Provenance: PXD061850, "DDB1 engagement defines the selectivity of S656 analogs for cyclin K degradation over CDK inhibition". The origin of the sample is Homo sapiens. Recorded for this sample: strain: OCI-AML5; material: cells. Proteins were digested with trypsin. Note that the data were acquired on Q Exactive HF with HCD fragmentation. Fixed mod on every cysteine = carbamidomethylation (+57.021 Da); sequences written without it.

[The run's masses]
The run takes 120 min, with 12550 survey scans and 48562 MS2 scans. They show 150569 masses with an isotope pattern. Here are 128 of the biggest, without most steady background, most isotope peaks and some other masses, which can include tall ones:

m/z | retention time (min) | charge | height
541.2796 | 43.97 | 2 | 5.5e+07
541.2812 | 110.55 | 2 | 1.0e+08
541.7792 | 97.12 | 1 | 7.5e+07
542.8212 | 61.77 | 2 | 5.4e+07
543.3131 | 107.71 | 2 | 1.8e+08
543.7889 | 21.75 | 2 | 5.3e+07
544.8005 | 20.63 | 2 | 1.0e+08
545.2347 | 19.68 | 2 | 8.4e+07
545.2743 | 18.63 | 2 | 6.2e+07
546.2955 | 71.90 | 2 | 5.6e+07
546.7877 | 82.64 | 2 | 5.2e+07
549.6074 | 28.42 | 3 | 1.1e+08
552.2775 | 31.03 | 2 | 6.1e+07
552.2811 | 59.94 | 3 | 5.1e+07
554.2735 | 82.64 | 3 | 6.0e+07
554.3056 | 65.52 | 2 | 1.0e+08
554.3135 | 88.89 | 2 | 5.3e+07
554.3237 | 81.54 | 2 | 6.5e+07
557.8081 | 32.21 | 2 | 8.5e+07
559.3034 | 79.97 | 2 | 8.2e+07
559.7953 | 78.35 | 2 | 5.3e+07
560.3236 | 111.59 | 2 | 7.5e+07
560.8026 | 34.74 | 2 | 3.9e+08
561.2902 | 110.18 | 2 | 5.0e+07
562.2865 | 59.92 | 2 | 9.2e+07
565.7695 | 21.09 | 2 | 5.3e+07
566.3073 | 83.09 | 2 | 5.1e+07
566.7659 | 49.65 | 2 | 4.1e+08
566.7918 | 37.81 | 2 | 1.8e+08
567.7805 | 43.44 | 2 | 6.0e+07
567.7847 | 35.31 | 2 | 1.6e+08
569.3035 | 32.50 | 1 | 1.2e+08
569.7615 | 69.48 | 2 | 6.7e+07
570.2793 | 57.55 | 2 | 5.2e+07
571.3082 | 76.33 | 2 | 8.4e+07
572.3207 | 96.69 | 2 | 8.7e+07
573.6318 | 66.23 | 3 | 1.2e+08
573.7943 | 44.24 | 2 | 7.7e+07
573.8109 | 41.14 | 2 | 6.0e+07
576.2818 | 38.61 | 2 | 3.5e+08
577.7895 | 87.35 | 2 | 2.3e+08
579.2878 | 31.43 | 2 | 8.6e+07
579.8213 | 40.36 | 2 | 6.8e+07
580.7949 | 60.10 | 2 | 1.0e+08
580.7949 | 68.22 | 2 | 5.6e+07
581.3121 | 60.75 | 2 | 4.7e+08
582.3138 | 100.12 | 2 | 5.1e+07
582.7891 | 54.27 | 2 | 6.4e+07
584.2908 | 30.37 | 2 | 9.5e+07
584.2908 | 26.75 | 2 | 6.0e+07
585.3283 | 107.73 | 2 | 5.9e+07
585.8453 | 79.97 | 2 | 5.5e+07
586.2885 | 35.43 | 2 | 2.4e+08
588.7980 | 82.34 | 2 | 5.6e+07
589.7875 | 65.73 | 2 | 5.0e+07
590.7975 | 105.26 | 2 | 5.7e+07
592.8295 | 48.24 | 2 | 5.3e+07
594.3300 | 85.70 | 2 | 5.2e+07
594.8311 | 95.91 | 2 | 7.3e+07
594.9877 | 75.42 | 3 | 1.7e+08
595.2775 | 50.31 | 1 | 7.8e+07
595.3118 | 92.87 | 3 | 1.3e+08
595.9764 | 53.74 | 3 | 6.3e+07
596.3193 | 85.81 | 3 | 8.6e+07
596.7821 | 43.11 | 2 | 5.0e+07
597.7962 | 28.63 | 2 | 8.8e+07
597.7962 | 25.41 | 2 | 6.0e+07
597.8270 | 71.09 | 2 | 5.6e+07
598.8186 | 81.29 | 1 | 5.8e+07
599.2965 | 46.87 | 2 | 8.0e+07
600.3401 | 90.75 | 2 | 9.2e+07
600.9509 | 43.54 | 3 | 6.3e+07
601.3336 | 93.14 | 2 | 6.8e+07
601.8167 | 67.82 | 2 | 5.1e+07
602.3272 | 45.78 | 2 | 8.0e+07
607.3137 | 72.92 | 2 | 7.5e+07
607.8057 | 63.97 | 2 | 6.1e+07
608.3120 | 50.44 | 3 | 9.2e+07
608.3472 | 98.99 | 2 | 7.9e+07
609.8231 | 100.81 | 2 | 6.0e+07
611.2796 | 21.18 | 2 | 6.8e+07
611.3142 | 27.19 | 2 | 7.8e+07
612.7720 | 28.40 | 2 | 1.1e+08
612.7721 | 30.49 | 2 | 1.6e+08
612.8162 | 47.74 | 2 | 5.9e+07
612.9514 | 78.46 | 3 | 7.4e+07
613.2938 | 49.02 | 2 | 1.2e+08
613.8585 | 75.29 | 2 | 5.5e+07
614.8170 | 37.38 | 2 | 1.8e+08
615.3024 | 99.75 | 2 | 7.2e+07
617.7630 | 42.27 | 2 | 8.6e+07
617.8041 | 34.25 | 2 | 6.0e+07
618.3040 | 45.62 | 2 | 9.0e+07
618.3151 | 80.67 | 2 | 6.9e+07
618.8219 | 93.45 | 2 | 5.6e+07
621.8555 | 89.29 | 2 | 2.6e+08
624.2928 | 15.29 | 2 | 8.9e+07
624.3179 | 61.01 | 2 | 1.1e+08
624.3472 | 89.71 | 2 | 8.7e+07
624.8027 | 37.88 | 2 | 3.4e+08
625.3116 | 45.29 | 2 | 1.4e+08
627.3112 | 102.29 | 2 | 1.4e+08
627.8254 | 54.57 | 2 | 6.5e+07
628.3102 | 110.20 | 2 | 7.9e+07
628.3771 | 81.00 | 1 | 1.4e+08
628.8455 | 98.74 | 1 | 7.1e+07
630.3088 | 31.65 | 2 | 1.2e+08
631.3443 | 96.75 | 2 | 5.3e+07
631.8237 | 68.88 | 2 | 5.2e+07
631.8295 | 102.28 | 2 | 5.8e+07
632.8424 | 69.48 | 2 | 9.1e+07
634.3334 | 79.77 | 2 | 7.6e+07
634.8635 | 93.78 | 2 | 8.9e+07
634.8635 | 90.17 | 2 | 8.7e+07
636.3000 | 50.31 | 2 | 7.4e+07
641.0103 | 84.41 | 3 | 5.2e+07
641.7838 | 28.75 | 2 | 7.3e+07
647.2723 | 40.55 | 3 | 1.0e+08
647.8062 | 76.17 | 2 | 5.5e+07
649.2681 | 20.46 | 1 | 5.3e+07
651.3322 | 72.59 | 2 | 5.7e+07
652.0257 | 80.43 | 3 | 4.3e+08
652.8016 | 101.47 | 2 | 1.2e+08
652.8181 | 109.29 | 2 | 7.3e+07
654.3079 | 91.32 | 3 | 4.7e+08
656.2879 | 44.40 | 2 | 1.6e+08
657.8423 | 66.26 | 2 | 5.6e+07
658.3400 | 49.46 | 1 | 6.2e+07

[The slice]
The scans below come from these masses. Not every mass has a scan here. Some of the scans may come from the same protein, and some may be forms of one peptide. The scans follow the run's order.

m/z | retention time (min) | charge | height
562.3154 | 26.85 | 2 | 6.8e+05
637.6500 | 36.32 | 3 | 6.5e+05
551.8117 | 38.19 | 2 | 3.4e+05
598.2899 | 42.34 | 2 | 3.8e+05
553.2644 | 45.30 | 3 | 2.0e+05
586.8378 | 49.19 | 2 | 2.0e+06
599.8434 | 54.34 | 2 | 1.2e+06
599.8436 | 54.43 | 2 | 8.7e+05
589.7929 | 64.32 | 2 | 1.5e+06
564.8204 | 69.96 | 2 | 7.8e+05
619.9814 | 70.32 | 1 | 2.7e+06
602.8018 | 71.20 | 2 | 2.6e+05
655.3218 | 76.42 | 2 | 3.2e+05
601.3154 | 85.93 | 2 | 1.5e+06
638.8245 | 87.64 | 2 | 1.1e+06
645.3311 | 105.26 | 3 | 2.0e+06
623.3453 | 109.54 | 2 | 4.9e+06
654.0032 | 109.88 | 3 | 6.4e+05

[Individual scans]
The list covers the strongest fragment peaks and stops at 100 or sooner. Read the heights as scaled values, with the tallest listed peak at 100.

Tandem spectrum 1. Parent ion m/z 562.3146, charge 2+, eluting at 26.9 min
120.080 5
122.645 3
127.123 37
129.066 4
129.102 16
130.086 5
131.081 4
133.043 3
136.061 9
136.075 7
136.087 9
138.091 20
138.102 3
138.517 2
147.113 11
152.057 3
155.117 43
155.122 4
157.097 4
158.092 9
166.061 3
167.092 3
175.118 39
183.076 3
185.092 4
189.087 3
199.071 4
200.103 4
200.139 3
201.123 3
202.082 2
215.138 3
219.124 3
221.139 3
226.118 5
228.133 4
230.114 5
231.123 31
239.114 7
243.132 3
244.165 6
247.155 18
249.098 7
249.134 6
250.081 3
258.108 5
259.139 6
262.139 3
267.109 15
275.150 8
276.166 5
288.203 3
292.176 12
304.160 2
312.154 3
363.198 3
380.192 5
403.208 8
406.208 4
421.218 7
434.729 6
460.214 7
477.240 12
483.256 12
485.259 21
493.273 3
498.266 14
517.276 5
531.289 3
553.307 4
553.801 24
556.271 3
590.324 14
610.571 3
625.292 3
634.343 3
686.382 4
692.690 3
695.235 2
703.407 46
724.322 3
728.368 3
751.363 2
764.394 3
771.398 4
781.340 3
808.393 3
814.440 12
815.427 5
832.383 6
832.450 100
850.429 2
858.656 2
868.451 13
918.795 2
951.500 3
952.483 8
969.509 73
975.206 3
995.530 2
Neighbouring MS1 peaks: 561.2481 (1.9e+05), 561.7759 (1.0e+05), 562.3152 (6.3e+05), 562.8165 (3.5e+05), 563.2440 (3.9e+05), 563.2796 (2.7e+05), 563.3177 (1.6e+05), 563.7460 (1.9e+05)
Match: [+26.0157]-KHELLNSTR
Reliability: probable, 90%
From: General transcription factor II-I (GTF2I, P78347)
Labelled peaks:
mz,ion
175.118,y1
276.166,y2
363.198,y3
477.240,y4
590.324,y5
703.407,y6
832.450,y7
969.509,y8
485.259,y8^2
155.117,b1
292.176,b2
421.218,b3
158.092,y1-NH3
259.139,y2-NH3
460.214,y4-NH3
686.382,y6-NH3
814.440,y7-H2O
815.427,y7-NH3
951.500,y8-H2O
952.483,y8-NH3
275.150,b2-NH3
403.208,b3-H2O
517.276,b4-NH3
127.123,a1
553.307,precursor-H2O^2
553.801,precursor-NH3^2
189.087,int(ST)
200.139,int(LN-CO)
202.082,int(NS)
215.138,int(EL-CO)
228.133,int(LN)
239.114,int(HE-CO)
243.132,int(EL)
249.098,int(HE-H2O)
267.109,int(HE)
380.192,int(HEL)
493.273,int(HELL)

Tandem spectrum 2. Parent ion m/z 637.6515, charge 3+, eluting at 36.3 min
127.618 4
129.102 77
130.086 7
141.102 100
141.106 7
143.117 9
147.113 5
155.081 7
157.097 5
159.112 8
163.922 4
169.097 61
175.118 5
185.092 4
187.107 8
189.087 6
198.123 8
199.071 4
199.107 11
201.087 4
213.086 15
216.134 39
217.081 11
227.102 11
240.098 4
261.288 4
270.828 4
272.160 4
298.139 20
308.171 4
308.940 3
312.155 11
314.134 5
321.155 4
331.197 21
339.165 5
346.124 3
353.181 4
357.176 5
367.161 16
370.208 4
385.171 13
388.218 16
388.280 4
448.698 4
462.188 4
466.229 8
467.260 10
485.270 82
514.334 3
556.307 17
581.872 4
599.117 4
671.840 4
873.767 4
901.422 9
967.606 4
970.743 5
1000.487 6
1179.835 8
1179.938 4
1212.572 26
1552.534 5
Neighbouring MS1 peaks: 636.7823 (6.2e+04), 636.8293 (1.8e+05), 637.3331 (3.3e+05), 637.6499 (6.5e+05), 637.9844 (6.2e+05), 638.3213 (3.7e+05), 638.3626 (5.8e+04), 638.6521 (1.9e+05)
Match: [+26.0157]-AAESVSKPDVSEEAPGPSK
Reliability: probable, 90%
From: Replication termination factor 2 (RTF2, Q9BY42)
Labelled peaks:
mz,ion
147.113,y1
331.197,y3
388.218,y4
485.270,y5
556.307,y6
901.422,y9
1000.487,y10
1212.572,y12
169.097,b2
298.139,b3
385.171,b4
129.102,y1-H2O
130.086,y1-NH3
216.134,y2-H2O
157.097,y3-H2O^2
370.208,y4-H2O
467.260,y5-H2O
367.161,b4-H2O
466.229,b5-H2O
141.102,a2
357.176,a4
155.081,int(PG)
159.112,int(SV-CO)
185.092,int(PS)
187.107,int(SV)
189.087,int(ES-CO)
199.071,int(ES-H2O)
201.087,int(AE)
213.086,int(PD)
217.081,int(ES)
312.155,int(PDV)
339.165,int(PGPS)
346.124,int(SEE)

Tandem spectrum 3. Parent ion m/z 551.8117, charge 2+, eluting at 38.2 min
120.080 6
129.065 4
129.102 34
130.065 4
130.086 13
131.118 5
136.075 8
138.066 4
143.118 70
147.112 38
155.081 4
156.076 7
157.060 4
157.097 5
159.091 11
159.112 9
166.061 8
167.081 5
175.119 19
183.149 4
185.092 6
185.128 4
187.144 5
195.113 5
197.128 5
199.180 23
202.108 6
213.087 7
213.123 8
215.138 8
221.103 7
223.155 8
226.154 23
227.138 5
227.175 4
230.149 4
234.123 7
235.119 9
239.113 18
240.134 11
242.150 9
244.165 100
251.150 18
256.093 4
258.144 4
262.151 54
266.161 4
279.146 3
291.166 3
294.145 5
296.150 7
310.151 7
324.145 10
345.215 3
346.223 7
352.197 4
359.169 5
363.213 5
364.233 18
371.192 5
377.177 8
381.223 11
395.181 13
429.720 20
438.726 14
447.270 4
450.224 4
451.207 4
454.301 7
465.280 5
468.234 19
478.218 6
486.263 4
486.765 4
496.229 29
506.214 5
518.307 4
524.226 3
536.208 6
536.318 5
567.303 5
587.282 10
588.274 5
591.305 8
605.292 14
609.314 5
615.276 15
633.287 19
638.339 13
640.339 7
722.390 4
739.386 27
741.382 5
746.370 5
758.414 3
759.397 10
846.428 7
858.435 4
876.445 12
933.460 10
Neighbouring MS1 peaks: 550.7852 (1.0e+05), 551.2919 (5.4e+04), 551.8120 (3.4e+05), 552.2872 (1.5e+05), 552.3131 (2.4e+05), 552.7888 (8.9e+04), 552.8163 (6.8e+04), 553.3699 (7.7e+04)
Match: ILHTAWHPK
Reliability: secure, 99%
From: Serine/threonine-protein phosphatase 2A 55 kDa regulatory subunit B alpha isoform (PPP2R2A, P63151)
Labelled peaks:
mz,ion
147.112,y1
244.165,y2
381.223,y3
567.303,y4
638.339,y5
739.386,y6
876.445,y7
438.726,y7^2
227.175,b2
364.233,b3
465.280,b4
536.318,b5
722.390,b6
129.102,y1-H2O
130.086,y1-NH3
226.154,y2-H2O
227.138,y2-NH3
363.213,y3-H2O
858.435,y7-H2O
429.720,y7-H2O^2
486.263,y8-H2O^2
346.223,b3-H2O
447.270,b4-H2O
518.307,b5-H2O
199.180,a2
310.151,int(HTA)
352.197,int(LHT)
359.169,int(TAW)
395.181,int(AWH)
496.229,int(HTAW)
159.091,immonium W
486.765,y8-H2O^2 iso1

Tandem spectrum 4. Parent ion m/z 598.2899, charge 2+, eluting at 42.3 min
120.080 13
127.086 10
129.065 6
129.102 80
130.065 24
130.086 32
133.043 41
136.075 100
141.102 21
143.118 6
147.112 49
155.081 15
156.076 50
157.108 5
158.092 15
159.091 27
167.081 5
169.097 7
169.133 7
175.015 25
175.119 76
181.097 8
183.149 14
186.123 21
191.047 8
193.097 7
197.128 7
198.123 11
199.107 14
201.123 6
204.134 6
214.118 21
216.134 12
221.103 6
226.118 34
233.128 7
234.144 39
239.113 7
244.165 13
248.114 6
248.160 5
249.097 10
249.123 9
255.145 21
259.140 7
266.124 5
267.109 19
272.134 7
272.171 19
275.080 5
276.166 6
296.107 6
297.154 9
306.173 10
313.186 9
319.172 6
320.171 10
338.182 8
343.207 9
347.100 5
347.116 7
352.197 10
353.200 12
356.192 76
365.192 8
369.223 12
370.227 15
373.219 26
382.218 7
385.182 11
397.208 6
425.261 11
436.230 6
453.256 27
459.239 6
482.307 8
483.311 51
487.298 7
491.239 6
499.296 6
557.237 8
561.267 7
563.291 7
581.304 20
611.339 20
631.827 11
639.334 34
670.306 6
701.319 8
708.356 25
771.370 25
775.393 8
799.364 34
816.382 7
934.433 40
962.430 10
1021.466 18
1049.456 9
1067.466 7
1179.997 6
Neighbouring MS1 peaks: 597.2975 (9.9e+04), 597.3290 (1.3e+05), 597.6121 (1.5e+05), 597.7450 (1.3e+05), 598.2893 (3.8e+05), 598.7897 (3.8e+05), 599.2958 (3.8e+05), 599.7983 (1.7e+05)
Match: [+26.0157]-RAQAWCYSK
Reliability: uncertain, 45%
Close rivals: none of these (uncertain, 55%)
From: Ras-related protein Rab-7a (RAB7A, P51149), if the peptide is right
Labelled peaks:
mz,ion
147.112,y1
234.144,y2
397.208,y3
557.237,y4
382.218,b3
453.256,b4
639.334,b5
320.171,b5^2
799.364,b6
962.430,b7
1049.456,b8
129.102,y1-H2O
130.086,y1-NH3
216.134,y2-H2O
365.192,b3-NH3
436.230,b4-NH3
425.261,a4
611.339,a5
771.370,a6
934.433,a7
1021.466,a8
133.043,immonium C(cam)
136.075,immonium Y
159.091,immonium W

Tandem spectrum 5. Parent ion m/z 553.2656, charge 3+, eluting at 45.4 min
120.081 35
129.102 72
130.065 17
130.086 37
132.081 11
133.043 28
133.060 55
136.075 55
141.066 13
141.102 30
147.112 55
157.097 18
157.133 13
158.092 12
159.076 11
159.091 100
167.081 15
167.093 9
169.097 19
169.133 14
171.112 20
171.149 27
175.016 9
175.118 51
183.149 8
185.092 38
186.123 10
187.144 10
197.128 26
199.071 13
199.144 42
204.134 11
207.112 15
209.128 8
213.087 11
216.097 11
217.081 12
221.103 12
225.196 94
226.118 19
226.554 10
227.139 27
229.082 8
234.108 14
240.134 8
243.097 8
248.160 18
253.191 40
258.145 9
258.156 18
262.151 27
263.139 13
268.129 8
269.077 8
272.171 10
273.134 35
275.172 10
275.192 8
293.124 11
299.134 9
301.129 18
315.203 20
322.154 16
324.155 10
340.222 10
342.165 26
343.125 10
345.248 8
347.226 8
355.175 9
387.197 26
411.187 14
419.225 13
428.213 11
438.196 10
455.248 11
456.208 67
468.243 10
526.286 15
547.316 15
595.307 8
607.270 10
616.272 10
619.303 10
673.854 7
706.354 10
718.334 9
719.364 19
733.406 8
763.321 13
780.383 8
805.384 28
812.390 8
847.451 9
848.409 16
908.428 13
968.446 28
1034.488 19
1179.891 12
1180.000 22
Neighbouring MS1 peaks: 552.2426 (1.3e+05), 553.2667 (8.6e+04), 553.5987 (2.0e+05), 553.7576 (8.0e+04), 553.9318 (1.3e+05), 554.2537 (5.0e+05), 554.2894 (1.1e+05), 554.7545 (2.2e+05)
Match: [+26.0157]-LSDNPAWEGDKGNTK
Reliability: probable, 90%
From: Replication termination factor 2 (RTF2, Q9BY42)
Labelled peaks:
mz,ion
147.112,y1
248.160,y2
419.225,y4
547.316,y5
719.364,y7
848.409,y8
1034.488,y9
227.139,b2
342.165,b3
456.208,b4
129.102,y1-H2O
130.086,y1-NH3
209.128,b2-H2O
324.155,b3-H2O
438.196,b4-H2O
607.270,b6-NH3
199.144,a2
428.213,a4
355.175,int(PAW)
159.091,immonium W

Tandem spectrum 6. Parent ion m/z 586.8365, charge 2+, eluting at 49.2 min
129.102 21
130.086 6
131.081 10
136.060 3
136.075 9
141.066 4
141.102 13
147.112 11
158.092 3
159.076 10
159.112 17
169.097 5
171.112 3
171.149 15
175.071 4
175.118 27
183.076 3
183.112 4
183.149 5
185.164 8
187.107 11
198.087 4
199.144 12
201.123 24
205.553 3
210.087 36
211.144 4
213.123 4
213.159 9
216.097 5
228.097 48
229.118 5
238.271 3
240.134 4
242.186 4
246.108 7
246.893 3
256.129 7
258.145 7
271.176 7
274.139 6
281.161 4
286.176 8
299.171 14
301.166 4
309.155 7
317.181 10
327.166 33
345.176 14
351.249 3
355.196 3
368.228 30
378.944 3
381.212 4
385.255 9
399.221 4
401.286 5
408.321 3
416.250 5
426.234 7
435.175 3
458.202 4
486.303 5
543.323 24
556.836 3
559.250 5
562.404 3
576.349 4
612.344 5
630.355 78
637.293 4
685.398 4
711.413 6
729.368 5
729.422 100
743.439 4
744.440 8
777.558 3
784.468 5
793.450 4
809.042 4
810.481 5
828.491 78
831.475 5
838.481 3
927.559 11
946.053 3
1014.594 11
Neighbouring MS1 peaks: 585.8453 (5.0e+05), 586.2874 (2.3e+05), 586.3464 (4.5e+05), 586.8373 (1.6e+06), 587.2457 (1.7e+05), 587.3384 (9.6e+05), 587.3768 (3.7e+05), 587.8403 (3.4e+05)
Match: ASSVVVSGTPIR
Reliability: secure, 99%
From: Fumarylacetoacetase (FAH, P16930)
Labelled peaks:
mz,ion
175.118,y1
385.255,y3
486.303,y4
729.422,y7
828.491,y8
927.559,y9
1014.594,y10
159.076,b2
246.108,b3
345.176,b4
158.092,y1-NH3
271.176,y2-NH3
368.228,y3-NH3
711.413,y7-H2O
810.481,y8-H2O
141.066,b2-H2O
228.097,b3-H2O
327.166,b4-H2O
426.234,b5-H2O
131.081,a2
317.181,a4
159.112,int(SV-CO)
169.097,int(SV-H2O)
171.149,int(VV-CO)
175.071,int(SS)
183.149,int(PI-CO)
187.107,int(SV)
199.144,int(VV)
211.144,int(PI)
256.129,int(GTP)
274.139,int(SSV)
286.176,int(SVV)

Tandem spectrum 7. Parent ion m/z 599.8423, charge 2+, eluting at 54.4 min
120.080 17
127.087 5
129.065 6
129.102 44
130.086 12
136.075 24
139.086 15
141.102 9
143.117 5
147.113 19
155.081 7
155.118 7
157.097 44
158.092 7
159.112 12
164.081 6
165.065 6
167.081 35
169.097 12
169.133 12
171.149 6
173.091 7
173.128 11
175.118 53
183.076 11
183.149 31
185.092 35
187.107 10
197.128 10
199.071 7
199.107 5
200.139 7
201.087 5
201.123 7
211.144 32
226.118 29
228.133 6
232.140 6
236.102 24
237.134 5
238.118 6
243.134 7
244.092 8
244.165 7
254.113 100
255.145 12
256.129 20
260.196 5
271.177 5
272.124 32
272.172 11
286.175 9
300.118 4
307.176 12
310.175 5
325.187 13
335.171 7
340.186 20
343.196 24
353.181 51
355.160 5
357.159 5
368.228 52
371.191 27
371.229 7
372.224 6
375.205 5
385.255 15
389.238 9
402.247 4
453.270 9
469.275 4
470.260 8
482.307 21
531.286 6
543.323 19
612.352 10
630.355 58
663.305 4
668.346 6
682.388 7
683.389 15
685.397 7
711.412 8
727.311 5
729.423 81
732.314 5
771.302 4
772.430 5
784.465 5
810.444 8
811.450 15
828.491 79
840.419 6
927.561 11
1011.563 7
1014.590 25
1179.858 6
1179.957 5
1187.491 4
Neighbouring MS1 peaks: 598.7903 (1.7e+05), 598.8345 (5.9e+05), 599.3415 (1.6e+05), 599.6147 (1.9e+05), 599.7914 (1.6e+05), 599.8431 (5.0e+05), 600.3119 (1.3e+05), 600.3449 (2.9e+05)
Compared with scan 6, this peptide measures about 26.01 Da heavier. The peaks in common include that scan's y1, y3, y7, y8, y9 and y10. Moved by the same mass: scan 6's b2 to 185.092, b3 to 272.124, b4 to 371.191.
Match: [+26.0157]-ASSVVVSGTPIR
Reliability: probable, 85%
Close rivals: none of these (outside chance, 15%)
From: Fumarylacetoacetase (FAH, P16930)
Labelled peaks:
mz,ion
175.118,y1
385.255,y3
543.323,y5
630.355,y6
729.423,y7
828.491,y8
927.561,y9
1014.590,y10
185.092,b2
272.124,b3
371.191,b4
470.260,b5
158.092,y1-NH3
271.177,y2-NH3
368.228,y3-NH3
469.275,y4-NH3
711.412,y7-H2O
167.081,b2-H2O
254.113,b3-H2O
353.181,b4-H2O
157.097,a2
343.196,a4
159.112,int(SV-CO)
169.097,int(SV-H2O)
183.149,int(PI-CO)
187.107,int(SV)
199.107,int(TP)
211.144,int(PI)
238.118,int(GTP-H2O)
256.129,int(GTP)
286.175,int(SVV)

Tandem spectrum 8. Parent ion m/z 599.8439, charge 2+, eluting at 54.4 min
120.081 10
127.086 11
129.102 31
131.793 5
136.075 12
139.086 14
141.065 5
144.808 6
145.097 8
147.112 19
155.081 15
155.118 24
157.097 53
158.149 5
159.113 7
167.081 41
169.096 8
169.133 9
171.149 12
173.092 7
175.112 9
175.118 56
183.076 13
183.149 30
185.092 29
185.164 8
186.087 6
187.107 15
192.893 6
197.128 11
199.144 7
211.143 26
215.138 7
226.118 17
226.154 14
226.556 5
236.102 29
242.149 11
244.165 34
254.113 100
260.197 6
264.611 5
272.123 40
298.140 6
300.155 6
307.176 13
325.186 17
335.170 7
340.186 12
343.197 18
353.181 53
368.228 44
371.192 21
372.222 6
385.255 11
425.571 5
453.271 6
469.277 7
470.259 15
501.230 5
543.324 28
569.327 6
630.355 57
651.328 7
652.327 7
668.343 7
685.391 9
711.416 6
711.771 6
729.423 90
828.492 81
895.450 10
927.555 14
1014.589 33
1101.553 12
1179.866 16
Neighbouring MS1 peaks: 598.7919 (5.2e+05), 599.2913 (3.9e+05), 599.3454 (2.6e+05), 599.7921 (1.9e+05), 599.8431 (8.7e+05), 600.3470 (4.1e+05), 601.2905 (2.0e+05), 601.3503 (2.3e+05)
Same precursor as scan 7 and at about the same time. The peaks in common include scan 7's y1, y3, y5, y6, y7, y8, y9 and y10.
Match: [+26.0157]-ASSVVVSGTPIR
Reliability: probable, 90%
From: Fumarylacetoacetase (FAH, P16930)
Labelled peaks:
mz,ion
175.118,y1
385.255,y3
543.324,y5
630.355,y6
729.423,y7
828.492,y8
927.555,y9
1014.589,y10
185.092,b2
272.123,b3
371.192,b4
470.259,b5
569.327,b6
368.228,y3-NH3
469.277,y4-NH3
711.416,y7-H2O
167.081,b2-H2O
254.113,b3-H2O
353.181,b4-H2O
157.097,a2
343.197,a4
159.113,int(SV-CO)
169.096,int(SV-H2O)
171.149,int(VV-CO)
183.149,int(PI-CO)
187.107,int(SV)
199.144,int(VV)
211.143,int(PI)

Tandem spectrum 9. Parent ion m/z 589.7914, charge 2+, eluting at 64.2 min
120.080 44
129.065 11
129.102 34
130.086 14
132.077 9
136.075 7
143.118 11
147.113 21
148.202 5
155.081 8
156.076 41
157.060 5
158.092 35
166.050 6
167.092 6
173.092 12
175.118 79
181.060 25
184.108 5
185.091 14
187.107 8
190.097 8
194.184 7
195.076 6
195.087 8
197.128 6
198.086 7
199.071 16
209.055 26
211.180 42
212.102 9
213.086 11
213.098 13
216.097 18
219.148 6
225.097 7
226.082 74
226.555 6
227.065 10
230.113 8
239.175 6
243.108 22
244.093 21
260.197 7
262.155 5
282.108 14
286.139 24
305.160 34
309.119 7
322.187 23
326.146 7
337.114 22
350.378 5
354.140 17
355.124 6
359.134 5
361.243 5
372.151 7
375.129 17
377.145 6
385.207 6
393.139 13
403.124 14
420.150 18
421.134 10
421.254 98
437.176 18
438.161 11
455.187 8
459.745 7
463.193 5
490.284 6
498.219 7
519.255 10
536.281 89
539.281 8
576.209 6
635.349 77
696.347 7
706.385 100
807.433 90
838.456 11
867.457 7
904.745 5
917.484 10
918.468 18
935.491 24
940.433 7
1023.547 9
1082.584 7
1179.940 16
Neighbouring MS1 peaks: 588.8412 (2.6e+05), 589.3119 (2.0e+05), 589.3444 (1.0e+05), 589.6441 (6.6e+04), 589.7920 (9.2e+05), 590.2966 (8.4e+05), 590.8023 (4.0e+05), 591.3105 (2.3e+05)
Match: ENQTAVDVFR
Reliability: secure, 99%
From: GTP-binding protein Rheb (RHEB, Q15382)
Labelled peaks:
mz,ion
175.118,y1
322.187,y2
421.254,y3
536.281,y4
635.349,y5
706.385,y6
807.433,y7
935.491,y8
244.093,b2
372.151,b3
158.092,y1-NH3
305.160,y2-NH3
519.255,y4-NH3
917.484,y8-H2O
918.468,y8-NH3
226.082,b2-H2O
227.065,b2-NH3
354.140,b3-H2O
355.124,b3-NH3
455.187,b4-H2O
216.097,a2
155.081,int(TA-H2O)
173.092,int(TA)
212.102,int(QT-H2O)
230.113,int(QT)
243.108,int(NQ)
286.139,int(AVD)
385.207,int(AVDV)
120.080,immonium F

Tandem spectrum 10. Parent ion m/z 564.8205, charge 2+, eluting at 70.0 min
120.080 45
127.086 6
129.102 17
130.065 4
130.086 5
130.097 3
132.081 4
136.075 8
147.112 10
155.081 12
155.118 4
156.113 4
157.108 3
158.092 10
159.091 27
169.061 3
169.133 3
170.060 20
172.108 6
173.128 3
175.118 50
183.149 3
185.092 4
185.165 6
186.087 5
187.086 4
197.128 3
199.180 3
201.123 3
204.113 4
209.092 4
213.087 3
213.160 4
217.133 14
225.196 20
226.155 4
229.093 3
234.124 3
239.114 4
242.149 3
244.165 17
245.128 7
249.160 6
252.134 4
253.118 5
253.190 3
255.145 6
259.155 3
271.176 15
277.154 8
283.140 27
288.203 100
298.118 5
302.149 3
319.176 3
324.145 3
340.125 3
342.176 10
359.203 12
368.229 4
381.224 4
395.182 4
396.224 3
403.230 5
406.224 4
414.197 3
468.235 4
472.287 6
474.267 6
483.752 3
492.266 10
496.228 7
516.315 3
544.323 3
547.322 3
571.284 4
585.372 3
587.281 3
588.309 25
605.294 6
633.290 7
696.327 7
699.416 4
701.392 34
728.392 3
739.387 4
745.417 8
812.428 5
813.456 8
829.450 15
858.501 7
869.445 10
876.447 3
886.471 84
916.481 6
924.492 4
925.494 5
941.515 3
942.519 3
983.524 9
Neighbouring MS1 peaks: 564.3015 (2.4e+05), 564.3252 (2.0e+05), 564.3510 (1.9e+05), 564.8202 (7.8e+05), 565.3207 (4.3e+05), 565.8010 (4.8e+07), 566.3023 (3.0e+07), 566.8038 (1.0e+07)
Match: [+26.0157]-ILHTAWHPK
Reliability: outside chance, 35%
Close rivals: VLSTPDLEVR (outside chance, 10%); none of these (uncertain, 55%)
Different peptides fit this precursor.
From: Serine/threonine-protein phosphatase 2A 55 kDa regulatory subunit B alpha isoform (PPP2R2A, P63151), if the peptide is right
Labelled peaks for the leading candidate:
mz,ion
147.112,y1
244.165,y2
381.224,y3
739.387,y6
876.447,y7
253.190,b2
129.102,y1-H2O
130.086,y1-NH3
226.155,y2-H2O
544.323,b5-H2O
225.196,a2
159.091,immonium W

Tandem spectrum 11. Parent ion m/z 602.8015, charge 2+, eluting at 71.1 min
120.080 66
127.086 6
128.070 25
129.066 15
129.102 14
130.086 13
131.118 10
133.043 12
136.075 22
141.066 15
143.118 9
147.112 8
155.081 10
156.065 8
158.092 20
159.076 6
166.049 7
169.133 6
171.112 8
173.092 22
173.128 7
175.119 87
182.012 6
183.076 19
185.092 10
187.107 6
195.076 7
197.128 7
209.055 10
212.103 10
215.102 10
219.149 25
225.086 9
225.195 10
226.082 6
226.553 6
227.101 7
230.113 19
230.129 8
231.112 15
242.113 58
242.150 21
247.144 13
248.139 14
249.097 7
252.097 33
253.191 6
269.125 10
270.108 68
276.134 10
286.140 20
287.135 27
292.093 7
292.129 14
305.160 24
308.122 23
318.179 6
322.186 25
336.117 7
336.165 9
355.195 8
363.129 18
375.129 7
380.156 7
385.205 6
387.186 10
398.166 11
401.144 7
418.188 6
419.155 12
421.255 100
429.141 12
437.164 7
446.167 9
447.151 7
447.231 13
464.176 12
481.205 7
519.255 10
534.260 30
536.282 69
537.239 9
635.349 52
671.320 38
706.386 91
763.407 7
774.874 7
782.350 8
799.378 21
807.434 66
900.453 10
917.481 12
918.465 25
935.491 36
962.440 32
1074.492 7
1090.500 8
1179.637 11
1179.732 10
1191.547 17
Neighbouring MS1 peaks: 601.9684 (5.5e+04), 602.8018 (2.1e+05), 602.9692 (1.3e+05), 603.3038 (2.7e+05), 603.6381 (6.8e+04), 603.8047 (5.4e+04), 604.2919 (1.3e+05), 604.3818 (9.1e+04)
Against scan 9, this peptide measures about 26.02 Da heavier. Shared peaks include scan 9's y1, y2, y3, y4, y5, y6, y7 and y8. Moved by the same mass: scan 9's b2 to 270.108, b3 to 398.166.
Match: [+26.0157]-ENQTAVDVFR
Reliability: probable, 90%
From: GTP-binding protein Rheb (RHEB, Q15382)
Labelled peaks:
mz,ion
175.119,y1
322.186,y2
421.255,y3
536.282,y4
635.349,y5
318.179,y5^2
706.386,y6
807.434,y7
935.491,y8
156.065,b1
270.108,b2
398.166,b3
158.092,y1-NH3
305.160,y2-NH3
519.255,y4-NH3
917.481,y8-H2O
918.465,y8-NH3
252.097,b2-H2O
380.156,b3-H2O
481.205,b4-H2O
128.070,a1
242.113,a2
143.118,int(AV-CO)
155.081,int(TA-H2O)
171.112,int(AV)
173.092,int(TA)
187.107,int(VD-CO)
212.103,int(QT-H2O)
215.102,int(VD)
219.149,int(VF-CO)
230.113,int(QT)
247.144,int(VF)
286.140,int(AVD)
385.205,int(AVDV)
387.186,int(TAVD)
120.080,immonium F

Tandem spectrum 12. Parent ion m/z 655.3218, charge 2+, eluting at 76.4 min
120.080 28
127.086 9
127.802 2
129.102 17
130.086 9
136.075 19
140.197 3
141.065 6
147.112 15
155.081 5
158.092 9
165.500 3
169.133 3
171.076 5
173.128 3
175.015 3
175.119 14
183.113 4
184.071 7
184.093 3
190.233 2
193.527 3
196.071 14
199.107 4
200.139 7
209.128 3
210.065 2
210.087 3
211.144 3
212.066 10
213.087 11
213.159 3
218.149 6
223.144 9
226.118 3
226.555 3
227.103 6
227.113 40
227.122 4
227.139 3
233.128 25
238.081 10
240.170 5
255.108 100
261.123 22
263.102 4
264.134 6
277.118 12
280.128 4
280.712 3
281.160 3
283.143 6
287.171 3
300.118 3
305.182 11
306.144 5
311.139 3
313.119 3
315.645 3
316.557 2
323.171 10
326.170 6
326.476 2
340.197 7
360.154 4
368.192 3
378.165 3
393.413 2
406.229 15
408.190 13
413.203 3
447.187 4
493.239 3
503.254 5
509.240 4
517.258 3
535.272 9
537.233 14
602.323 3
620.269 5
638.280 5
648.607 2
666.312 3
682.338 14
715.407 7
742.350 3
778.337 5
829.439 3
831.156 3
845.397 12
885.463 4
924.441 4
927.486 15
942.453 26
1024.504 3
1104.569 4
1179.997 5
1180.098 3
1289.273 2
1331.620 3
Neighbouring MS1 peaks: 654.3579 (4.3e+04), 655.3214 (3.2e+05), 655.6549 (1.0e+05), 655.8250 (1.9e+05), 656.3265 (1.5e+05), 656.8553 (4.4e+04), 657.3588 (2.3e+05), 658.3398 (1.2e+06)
Match: [+26.0157]-NNIPYFETSAK
Reliability: probable, 90%
From: Ras-related protein Rab-7a (RAB7A, P51149)
Labelled peaks:
mz,ion
147.112,y1
218.149,y2
305.182,y3
406.229,y4
535.272,y5
682.338,y6
845.397,y7
942.453,y8
141.065,b1
255.108,b2
368.192,b3
129.102,y1-H2O
130.086,y1-NH3
200.139,y2-H2O
287.171,y3-H2O
517.258,y5-H2O
924.441,y8-H2O
238.081,b2-NH3
227.113,a2
340.197,a3
211.144,int(IP)
233.128,int(PY-CO)
261.123,int(PY)
277.118,int(FE)
283.143,int(YF-CO)
311.139,int(YF)
360.154,int(FET-H2O)
378.165,int(FET)
408.190,int(PYF)
537.233,int(PYFE)
638.280,int(PYFET)
120.080,immonium F
136.075,immonium Y

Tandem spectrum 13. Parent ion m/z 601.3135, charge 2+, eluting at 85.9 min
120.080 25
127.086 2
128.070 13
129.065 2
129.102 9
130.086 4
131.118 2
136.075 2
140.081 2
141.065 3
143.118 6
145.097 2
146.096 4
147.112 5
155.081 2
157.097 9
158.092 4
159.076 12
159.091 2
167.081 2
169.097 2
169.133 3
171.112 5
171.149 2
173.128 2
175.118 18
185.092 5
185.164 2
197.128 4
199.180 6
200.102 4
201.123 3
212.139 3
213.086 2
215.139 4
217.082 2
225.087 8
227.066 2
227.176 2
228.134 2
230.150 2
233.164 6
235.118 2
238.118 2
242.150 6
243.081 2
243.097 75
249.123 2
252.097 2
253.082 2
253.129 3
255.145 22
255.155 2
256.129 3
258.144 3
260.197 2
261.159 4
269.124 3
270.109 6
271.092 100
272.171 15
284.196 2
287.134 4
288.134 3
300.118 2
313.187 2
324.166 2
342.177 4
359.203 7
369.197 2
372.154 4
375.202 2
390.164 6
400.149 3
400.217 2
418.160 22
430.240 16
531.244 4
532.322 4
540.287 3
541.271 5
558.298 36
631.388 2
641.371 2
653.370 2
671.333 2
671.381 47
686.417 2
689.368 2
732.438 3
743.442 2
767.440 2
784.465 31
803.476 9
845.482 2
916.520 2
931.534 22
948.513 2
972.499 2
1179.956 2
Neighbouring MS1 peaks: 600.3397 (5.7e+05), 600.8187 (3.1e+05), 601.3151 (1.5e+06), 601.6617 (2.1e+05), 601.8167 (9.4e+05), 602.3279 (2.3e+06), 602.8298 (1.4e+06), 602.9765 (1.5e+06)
Match: [+26.0157]-DEFLIQASPR
Reliability: probable, 85%
Close rivals: none of these (outside chance, 15%)
From: Ras-related protein Rab-7a (RAB7A, P51149)
Labelled peaks:
mz,ion
175.118,y1
272.171,y2
359.203,y3
430.240,y4
558.298,y5
671.381,y6
784.465,y7
931.534,y8
271.092,b2
418.160,b3
531.244,b4
158.092,y1-NH3
255.145,y2-NH3
342.177,y3-NH3
540.287,y5-H2O
541.271,y5-NH3
653.370,y6-H2O
767.440,y7-NH3
253.082,b2-H2O
400.149,b3-H2O
243.097,a2
390.164,a3
141.065,int(AS-H2O)
157.097,int(SP-CO)
159.076,int(AS)
167.081,int(SP-H2O)
185.092,int(SP)
199.180,int(LI-CO)
200.102,int(QA)
227.176,int(LI)
233.164,int(FL-CO)
238.118,int(ASP-H2O)
242.150,int(IQ)
256.129,int(ASP)
261.159,int(FL)
269.124,int(QAS-H2O)
287.134,int(QAS)
313.187,int(IQA)
400.217,int(IQAS)
120.080,immonium F

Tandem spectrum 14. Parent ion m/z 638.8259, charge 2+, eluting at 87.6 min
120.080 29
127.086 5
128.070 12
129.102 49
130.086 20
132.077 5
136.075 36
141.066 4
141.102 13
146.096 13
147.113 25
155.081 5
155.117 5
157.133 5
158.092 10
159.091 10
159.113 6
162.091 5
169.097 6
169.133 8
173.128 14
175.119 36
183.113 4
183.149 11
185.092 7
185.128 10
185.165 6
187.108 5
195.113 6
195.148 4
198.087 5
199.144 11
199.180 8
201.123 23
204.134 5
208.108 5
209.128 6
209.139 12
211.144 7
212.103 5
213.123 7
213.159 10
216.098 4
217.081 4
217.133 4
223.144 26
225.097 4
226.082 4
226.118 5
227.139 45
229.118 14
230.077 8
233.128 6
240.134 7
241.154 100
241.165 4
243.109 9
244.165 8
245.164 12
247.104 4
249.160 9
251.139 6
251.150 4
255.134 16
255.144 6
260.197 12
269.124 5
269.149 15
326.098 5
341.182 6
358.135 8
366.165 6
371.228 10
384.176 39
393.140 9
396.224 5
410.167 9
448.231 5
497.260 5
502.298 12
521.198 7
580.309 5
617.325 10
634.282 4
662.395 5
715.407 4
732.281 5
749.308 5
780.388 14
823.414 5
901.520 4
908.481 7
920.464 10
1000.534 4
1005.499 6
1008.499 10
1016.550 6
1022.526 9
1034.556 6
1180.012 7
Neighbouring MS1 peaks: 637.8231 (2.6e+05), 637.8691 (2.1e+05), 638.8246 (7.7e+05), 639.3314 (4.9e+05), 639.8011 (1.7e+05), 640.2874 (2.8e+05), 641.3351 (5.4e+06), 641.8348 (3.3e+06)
Match: [+26.0157]-ELDLYDNQIK
Reliability: favoured, 80%
Close rivals: none of these (outside chance, 20%)
From: Protein phosphatase 1 regulatory subunit 7 (PPP1R7, Q15435), if the peptide is right
Labelled peaks:
mz,ion
147.113,y1
260.197,y2
502.298,y4
617.325,y5
780.388,y6
1008.499,y8
269.149,b2
384.176,b3
497.260,b4
129.102,y1-H2O
130.086,y1-NH3
371.228,y3-NH3
251.139,b2-H2O
366.165,b3-H2O
128.070,a1
241.154,a2
358.135,int(DNQ)
393.140,int(YDN)
521.198,int(YDNQ)
136.075,immonium Y

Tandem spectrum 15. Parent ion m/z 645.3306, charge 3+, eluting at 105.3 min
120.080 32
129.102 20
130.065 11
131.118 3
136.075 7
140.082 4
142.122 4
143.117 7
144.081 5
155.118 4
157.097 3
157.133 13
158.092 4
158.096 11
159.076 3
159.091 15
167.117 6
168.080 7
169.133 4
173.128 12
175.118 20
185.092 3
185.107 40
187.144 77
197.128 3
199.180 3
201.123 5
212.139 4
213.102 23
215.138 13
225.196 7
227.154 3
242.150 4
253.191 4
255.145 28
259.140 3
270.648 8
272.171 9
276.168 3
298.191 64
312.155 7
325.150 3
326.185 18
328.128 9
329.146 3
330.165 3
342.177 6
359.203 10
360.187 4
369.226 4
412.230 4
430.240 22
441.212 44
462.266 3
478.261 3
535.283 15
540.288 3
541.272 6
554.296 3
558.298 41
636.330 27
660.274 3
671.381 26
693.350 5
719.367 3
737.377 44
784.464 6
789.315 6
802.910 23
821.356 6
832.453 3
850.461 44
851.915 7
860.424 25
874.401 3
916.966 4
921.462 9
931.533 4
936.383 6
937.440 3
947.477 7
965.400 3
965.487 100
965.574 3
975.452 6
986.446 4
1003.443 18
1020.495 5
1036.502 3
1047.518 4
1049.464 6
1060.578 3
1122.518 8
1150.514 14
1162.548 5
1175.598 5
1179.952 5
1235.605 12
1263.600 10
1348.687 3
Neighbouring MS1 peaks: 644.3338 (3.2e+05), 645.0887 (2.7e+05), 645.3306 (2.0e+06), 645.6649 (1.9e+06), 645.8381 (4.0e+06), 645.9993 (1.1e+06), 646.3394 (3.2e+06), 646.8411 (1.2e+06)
Compared with scan 13, this peptide measures about 732.36 Da heavier. Recurring here: that scan's y1, y2, y3, y4, y5, y6, y7 and y8. Moved by the same mass: that scan's b2 to 1003.443 (b8 here), b3 to 1150.514 (b9 here), b4 to 1263.600 (b10 here).
Match: TLDSWRDEFLIQASPR
Reliability: secure, 99%
From: Ras-related protein Rab-7a (RAB7A, P51149)
Labelled peaks:
mz,ion
175.118,y1
272.171,y2
359.203,y3
430.240,y4
558.298,y5
671.381,y6
784.464,y7
931.533,y8
1060.578,y9
1175.598,y10
802.910,y13^2
860.424,y14^2
916.966,y15^2
215.138,b2
330.165,b3
874.401,b7
1003.443,b8
1150.514,b9
1263.600,b10
158.092,y1-NH3
255.145,y2-NH3
342.177,y3-NH3
412.230,y4-H2O
540.288,y5-H2O
541.272,y5-NH3
270.648,y5-H2O^2
851.915,y14-NH3^2
197.128,b2-H2O
312.155,b3-H2O
187.144,a2
975.452,a8
1122.518,a9
1235.605,a10
120.080,immonium F
159.091,immonium W

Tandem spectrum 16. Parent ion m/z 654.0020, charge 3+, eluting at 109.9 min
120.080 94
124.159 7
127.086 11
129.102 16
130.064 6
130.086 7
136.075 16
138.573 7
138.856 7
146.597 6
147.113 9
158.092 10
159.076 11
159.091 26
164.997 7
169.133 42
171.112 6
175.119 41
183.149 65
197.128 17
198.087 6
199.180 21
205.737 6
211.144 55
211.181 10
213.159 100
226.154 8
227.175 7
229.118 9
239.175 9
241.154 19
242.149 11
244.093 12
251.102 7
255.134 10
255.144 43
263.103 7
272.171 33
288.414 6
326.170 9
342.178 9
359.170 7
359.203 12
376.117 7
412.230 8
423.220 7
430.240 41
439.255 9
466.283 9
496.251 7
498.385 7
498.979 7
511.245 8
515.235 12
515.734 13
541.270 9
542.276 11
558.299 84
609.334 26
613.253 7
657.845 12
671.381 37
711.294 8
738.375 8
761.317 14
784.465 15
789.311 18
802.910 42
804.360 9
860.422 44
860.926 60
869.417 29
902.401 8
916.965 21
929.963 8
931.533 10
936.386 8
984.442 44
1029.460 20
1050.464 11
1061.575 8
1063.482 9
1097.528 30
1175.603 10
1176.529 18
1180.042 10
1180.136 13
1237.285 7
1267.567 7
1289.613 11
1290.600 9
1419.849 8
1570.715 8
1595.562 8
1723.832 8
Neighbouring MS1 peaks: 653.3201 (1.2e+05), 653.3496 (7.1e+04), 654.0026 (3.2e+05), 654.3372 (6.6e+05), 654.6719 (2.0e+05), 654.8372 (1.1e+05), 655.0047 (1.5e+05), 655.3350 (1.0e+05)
Against scan 15, this peptide measures about 26.01 Da heavier. Shared peaks include scan 15's y5, y6, y7, y8, y10, y13^2, y14^2 and y15^2. Shifted by that mass: scan 15's b2 to 241.154, b8 to 1029.460, b9 to 1176.529, b10 to 1289.613.
Match: [+26.0157]-TLDSWRDEFLIQASPR
Reliability: probable, 85%
Close rivals: none of these (outside chance, 15%)
From: Ras-related protein Rab-7a (RAB7A, P51149)
Labelled peaks:
mz,ion
175.119,y1
272.171,y2
359.203,y3
430.240,y4
558.299,y5
671.381,y6
784.465,y7
931.533,y8
1175.603,y10
802.910,y13^2
860.422,y14^2
916.965,y15^2
241.154,b2
1029.460,b8
515.235,b8^2
1176.529,b9
1289.613,b10
158.092,y1-NH3
255.144,y2-NH3
342.178,y3-NH3
412.230,y4-H2O
541.270,y5-NH3
657.845,y11-NH3^2
213.159,a2
159.076,int(AS)
199.180,int(LI-CO)
227.175,int(LI)
229.118,int(LD)
242.149,int(IQ)
120.080,immonium F
159.091,immonium W
515.734,b8^2 iso1
860.926,y14^2 iso1

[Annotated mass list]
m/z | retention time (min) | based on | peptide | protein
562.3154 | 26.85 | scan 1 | [+26.0157]-KHELLNSTR | GTF2I
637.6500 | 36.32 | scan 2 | [+26.0157]-AAESVSKPDVSEEAPGPSK | RTF2
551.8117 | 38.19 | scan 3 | ILHTAWHPK | PPP2R2A
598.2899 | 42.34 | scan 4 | [+26.0157]-RAQAWCYSK (only a guess) | RAB7A, if the peptide is right
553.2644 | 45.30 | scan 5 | [+26.0157]-LSDNPAWEGDKGNTK | RTF2
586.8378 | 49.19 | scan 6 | ASSVVVSGTPIR | FAH
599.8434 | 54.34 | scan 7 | [+26.0157]-ASSVVVSGTPIR | FAH
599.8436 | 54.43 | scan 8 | [+26.0157]-ASSVVVSGTPIR | FAH
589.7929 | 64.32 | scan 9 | ENQTAVDVFR | RHEB
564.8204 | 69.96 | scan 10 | [+26.0157]-ILHTAWHPK (only a guess) | PPP2R2A, if the peptide is right
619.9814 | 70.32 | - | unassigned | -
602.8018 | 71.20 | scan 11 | [+26.0157]-ENQTAVDVFR | RHEB
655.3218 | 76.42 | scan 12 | [+26.0157]-NNIPYFETSAK | RAB7A
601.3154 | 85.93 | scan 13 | [+26.0157]-DEFLIQASPR | RAB7A
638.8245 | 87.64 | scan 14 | [+26.0157]-ELDLYDNQIK (uncertain) | PPP1R7, if the peptide is right
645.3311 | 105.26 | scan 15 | TLDSWRDEFLIQASPR | RAB7A
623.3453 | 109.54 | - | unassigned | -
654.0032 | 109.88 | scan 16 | [+26.0157]-TLDSWRDEFLIQASPR | RAB7A

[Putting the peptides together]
- Scans 2 and 5: 2 peptides of Replication termination factor 2 (RTF2, Q9BY42). These scans cover residues 93-107 and 204-222 of its 306 residues.
- Scans 12, 13, 15 and 16: 3 peptides of Ras-related protein Rab-7a (RAB7A, P51149). These scans cover residues 98-113 and 147-157 of its 207 residues. Scan 4 may belong here too.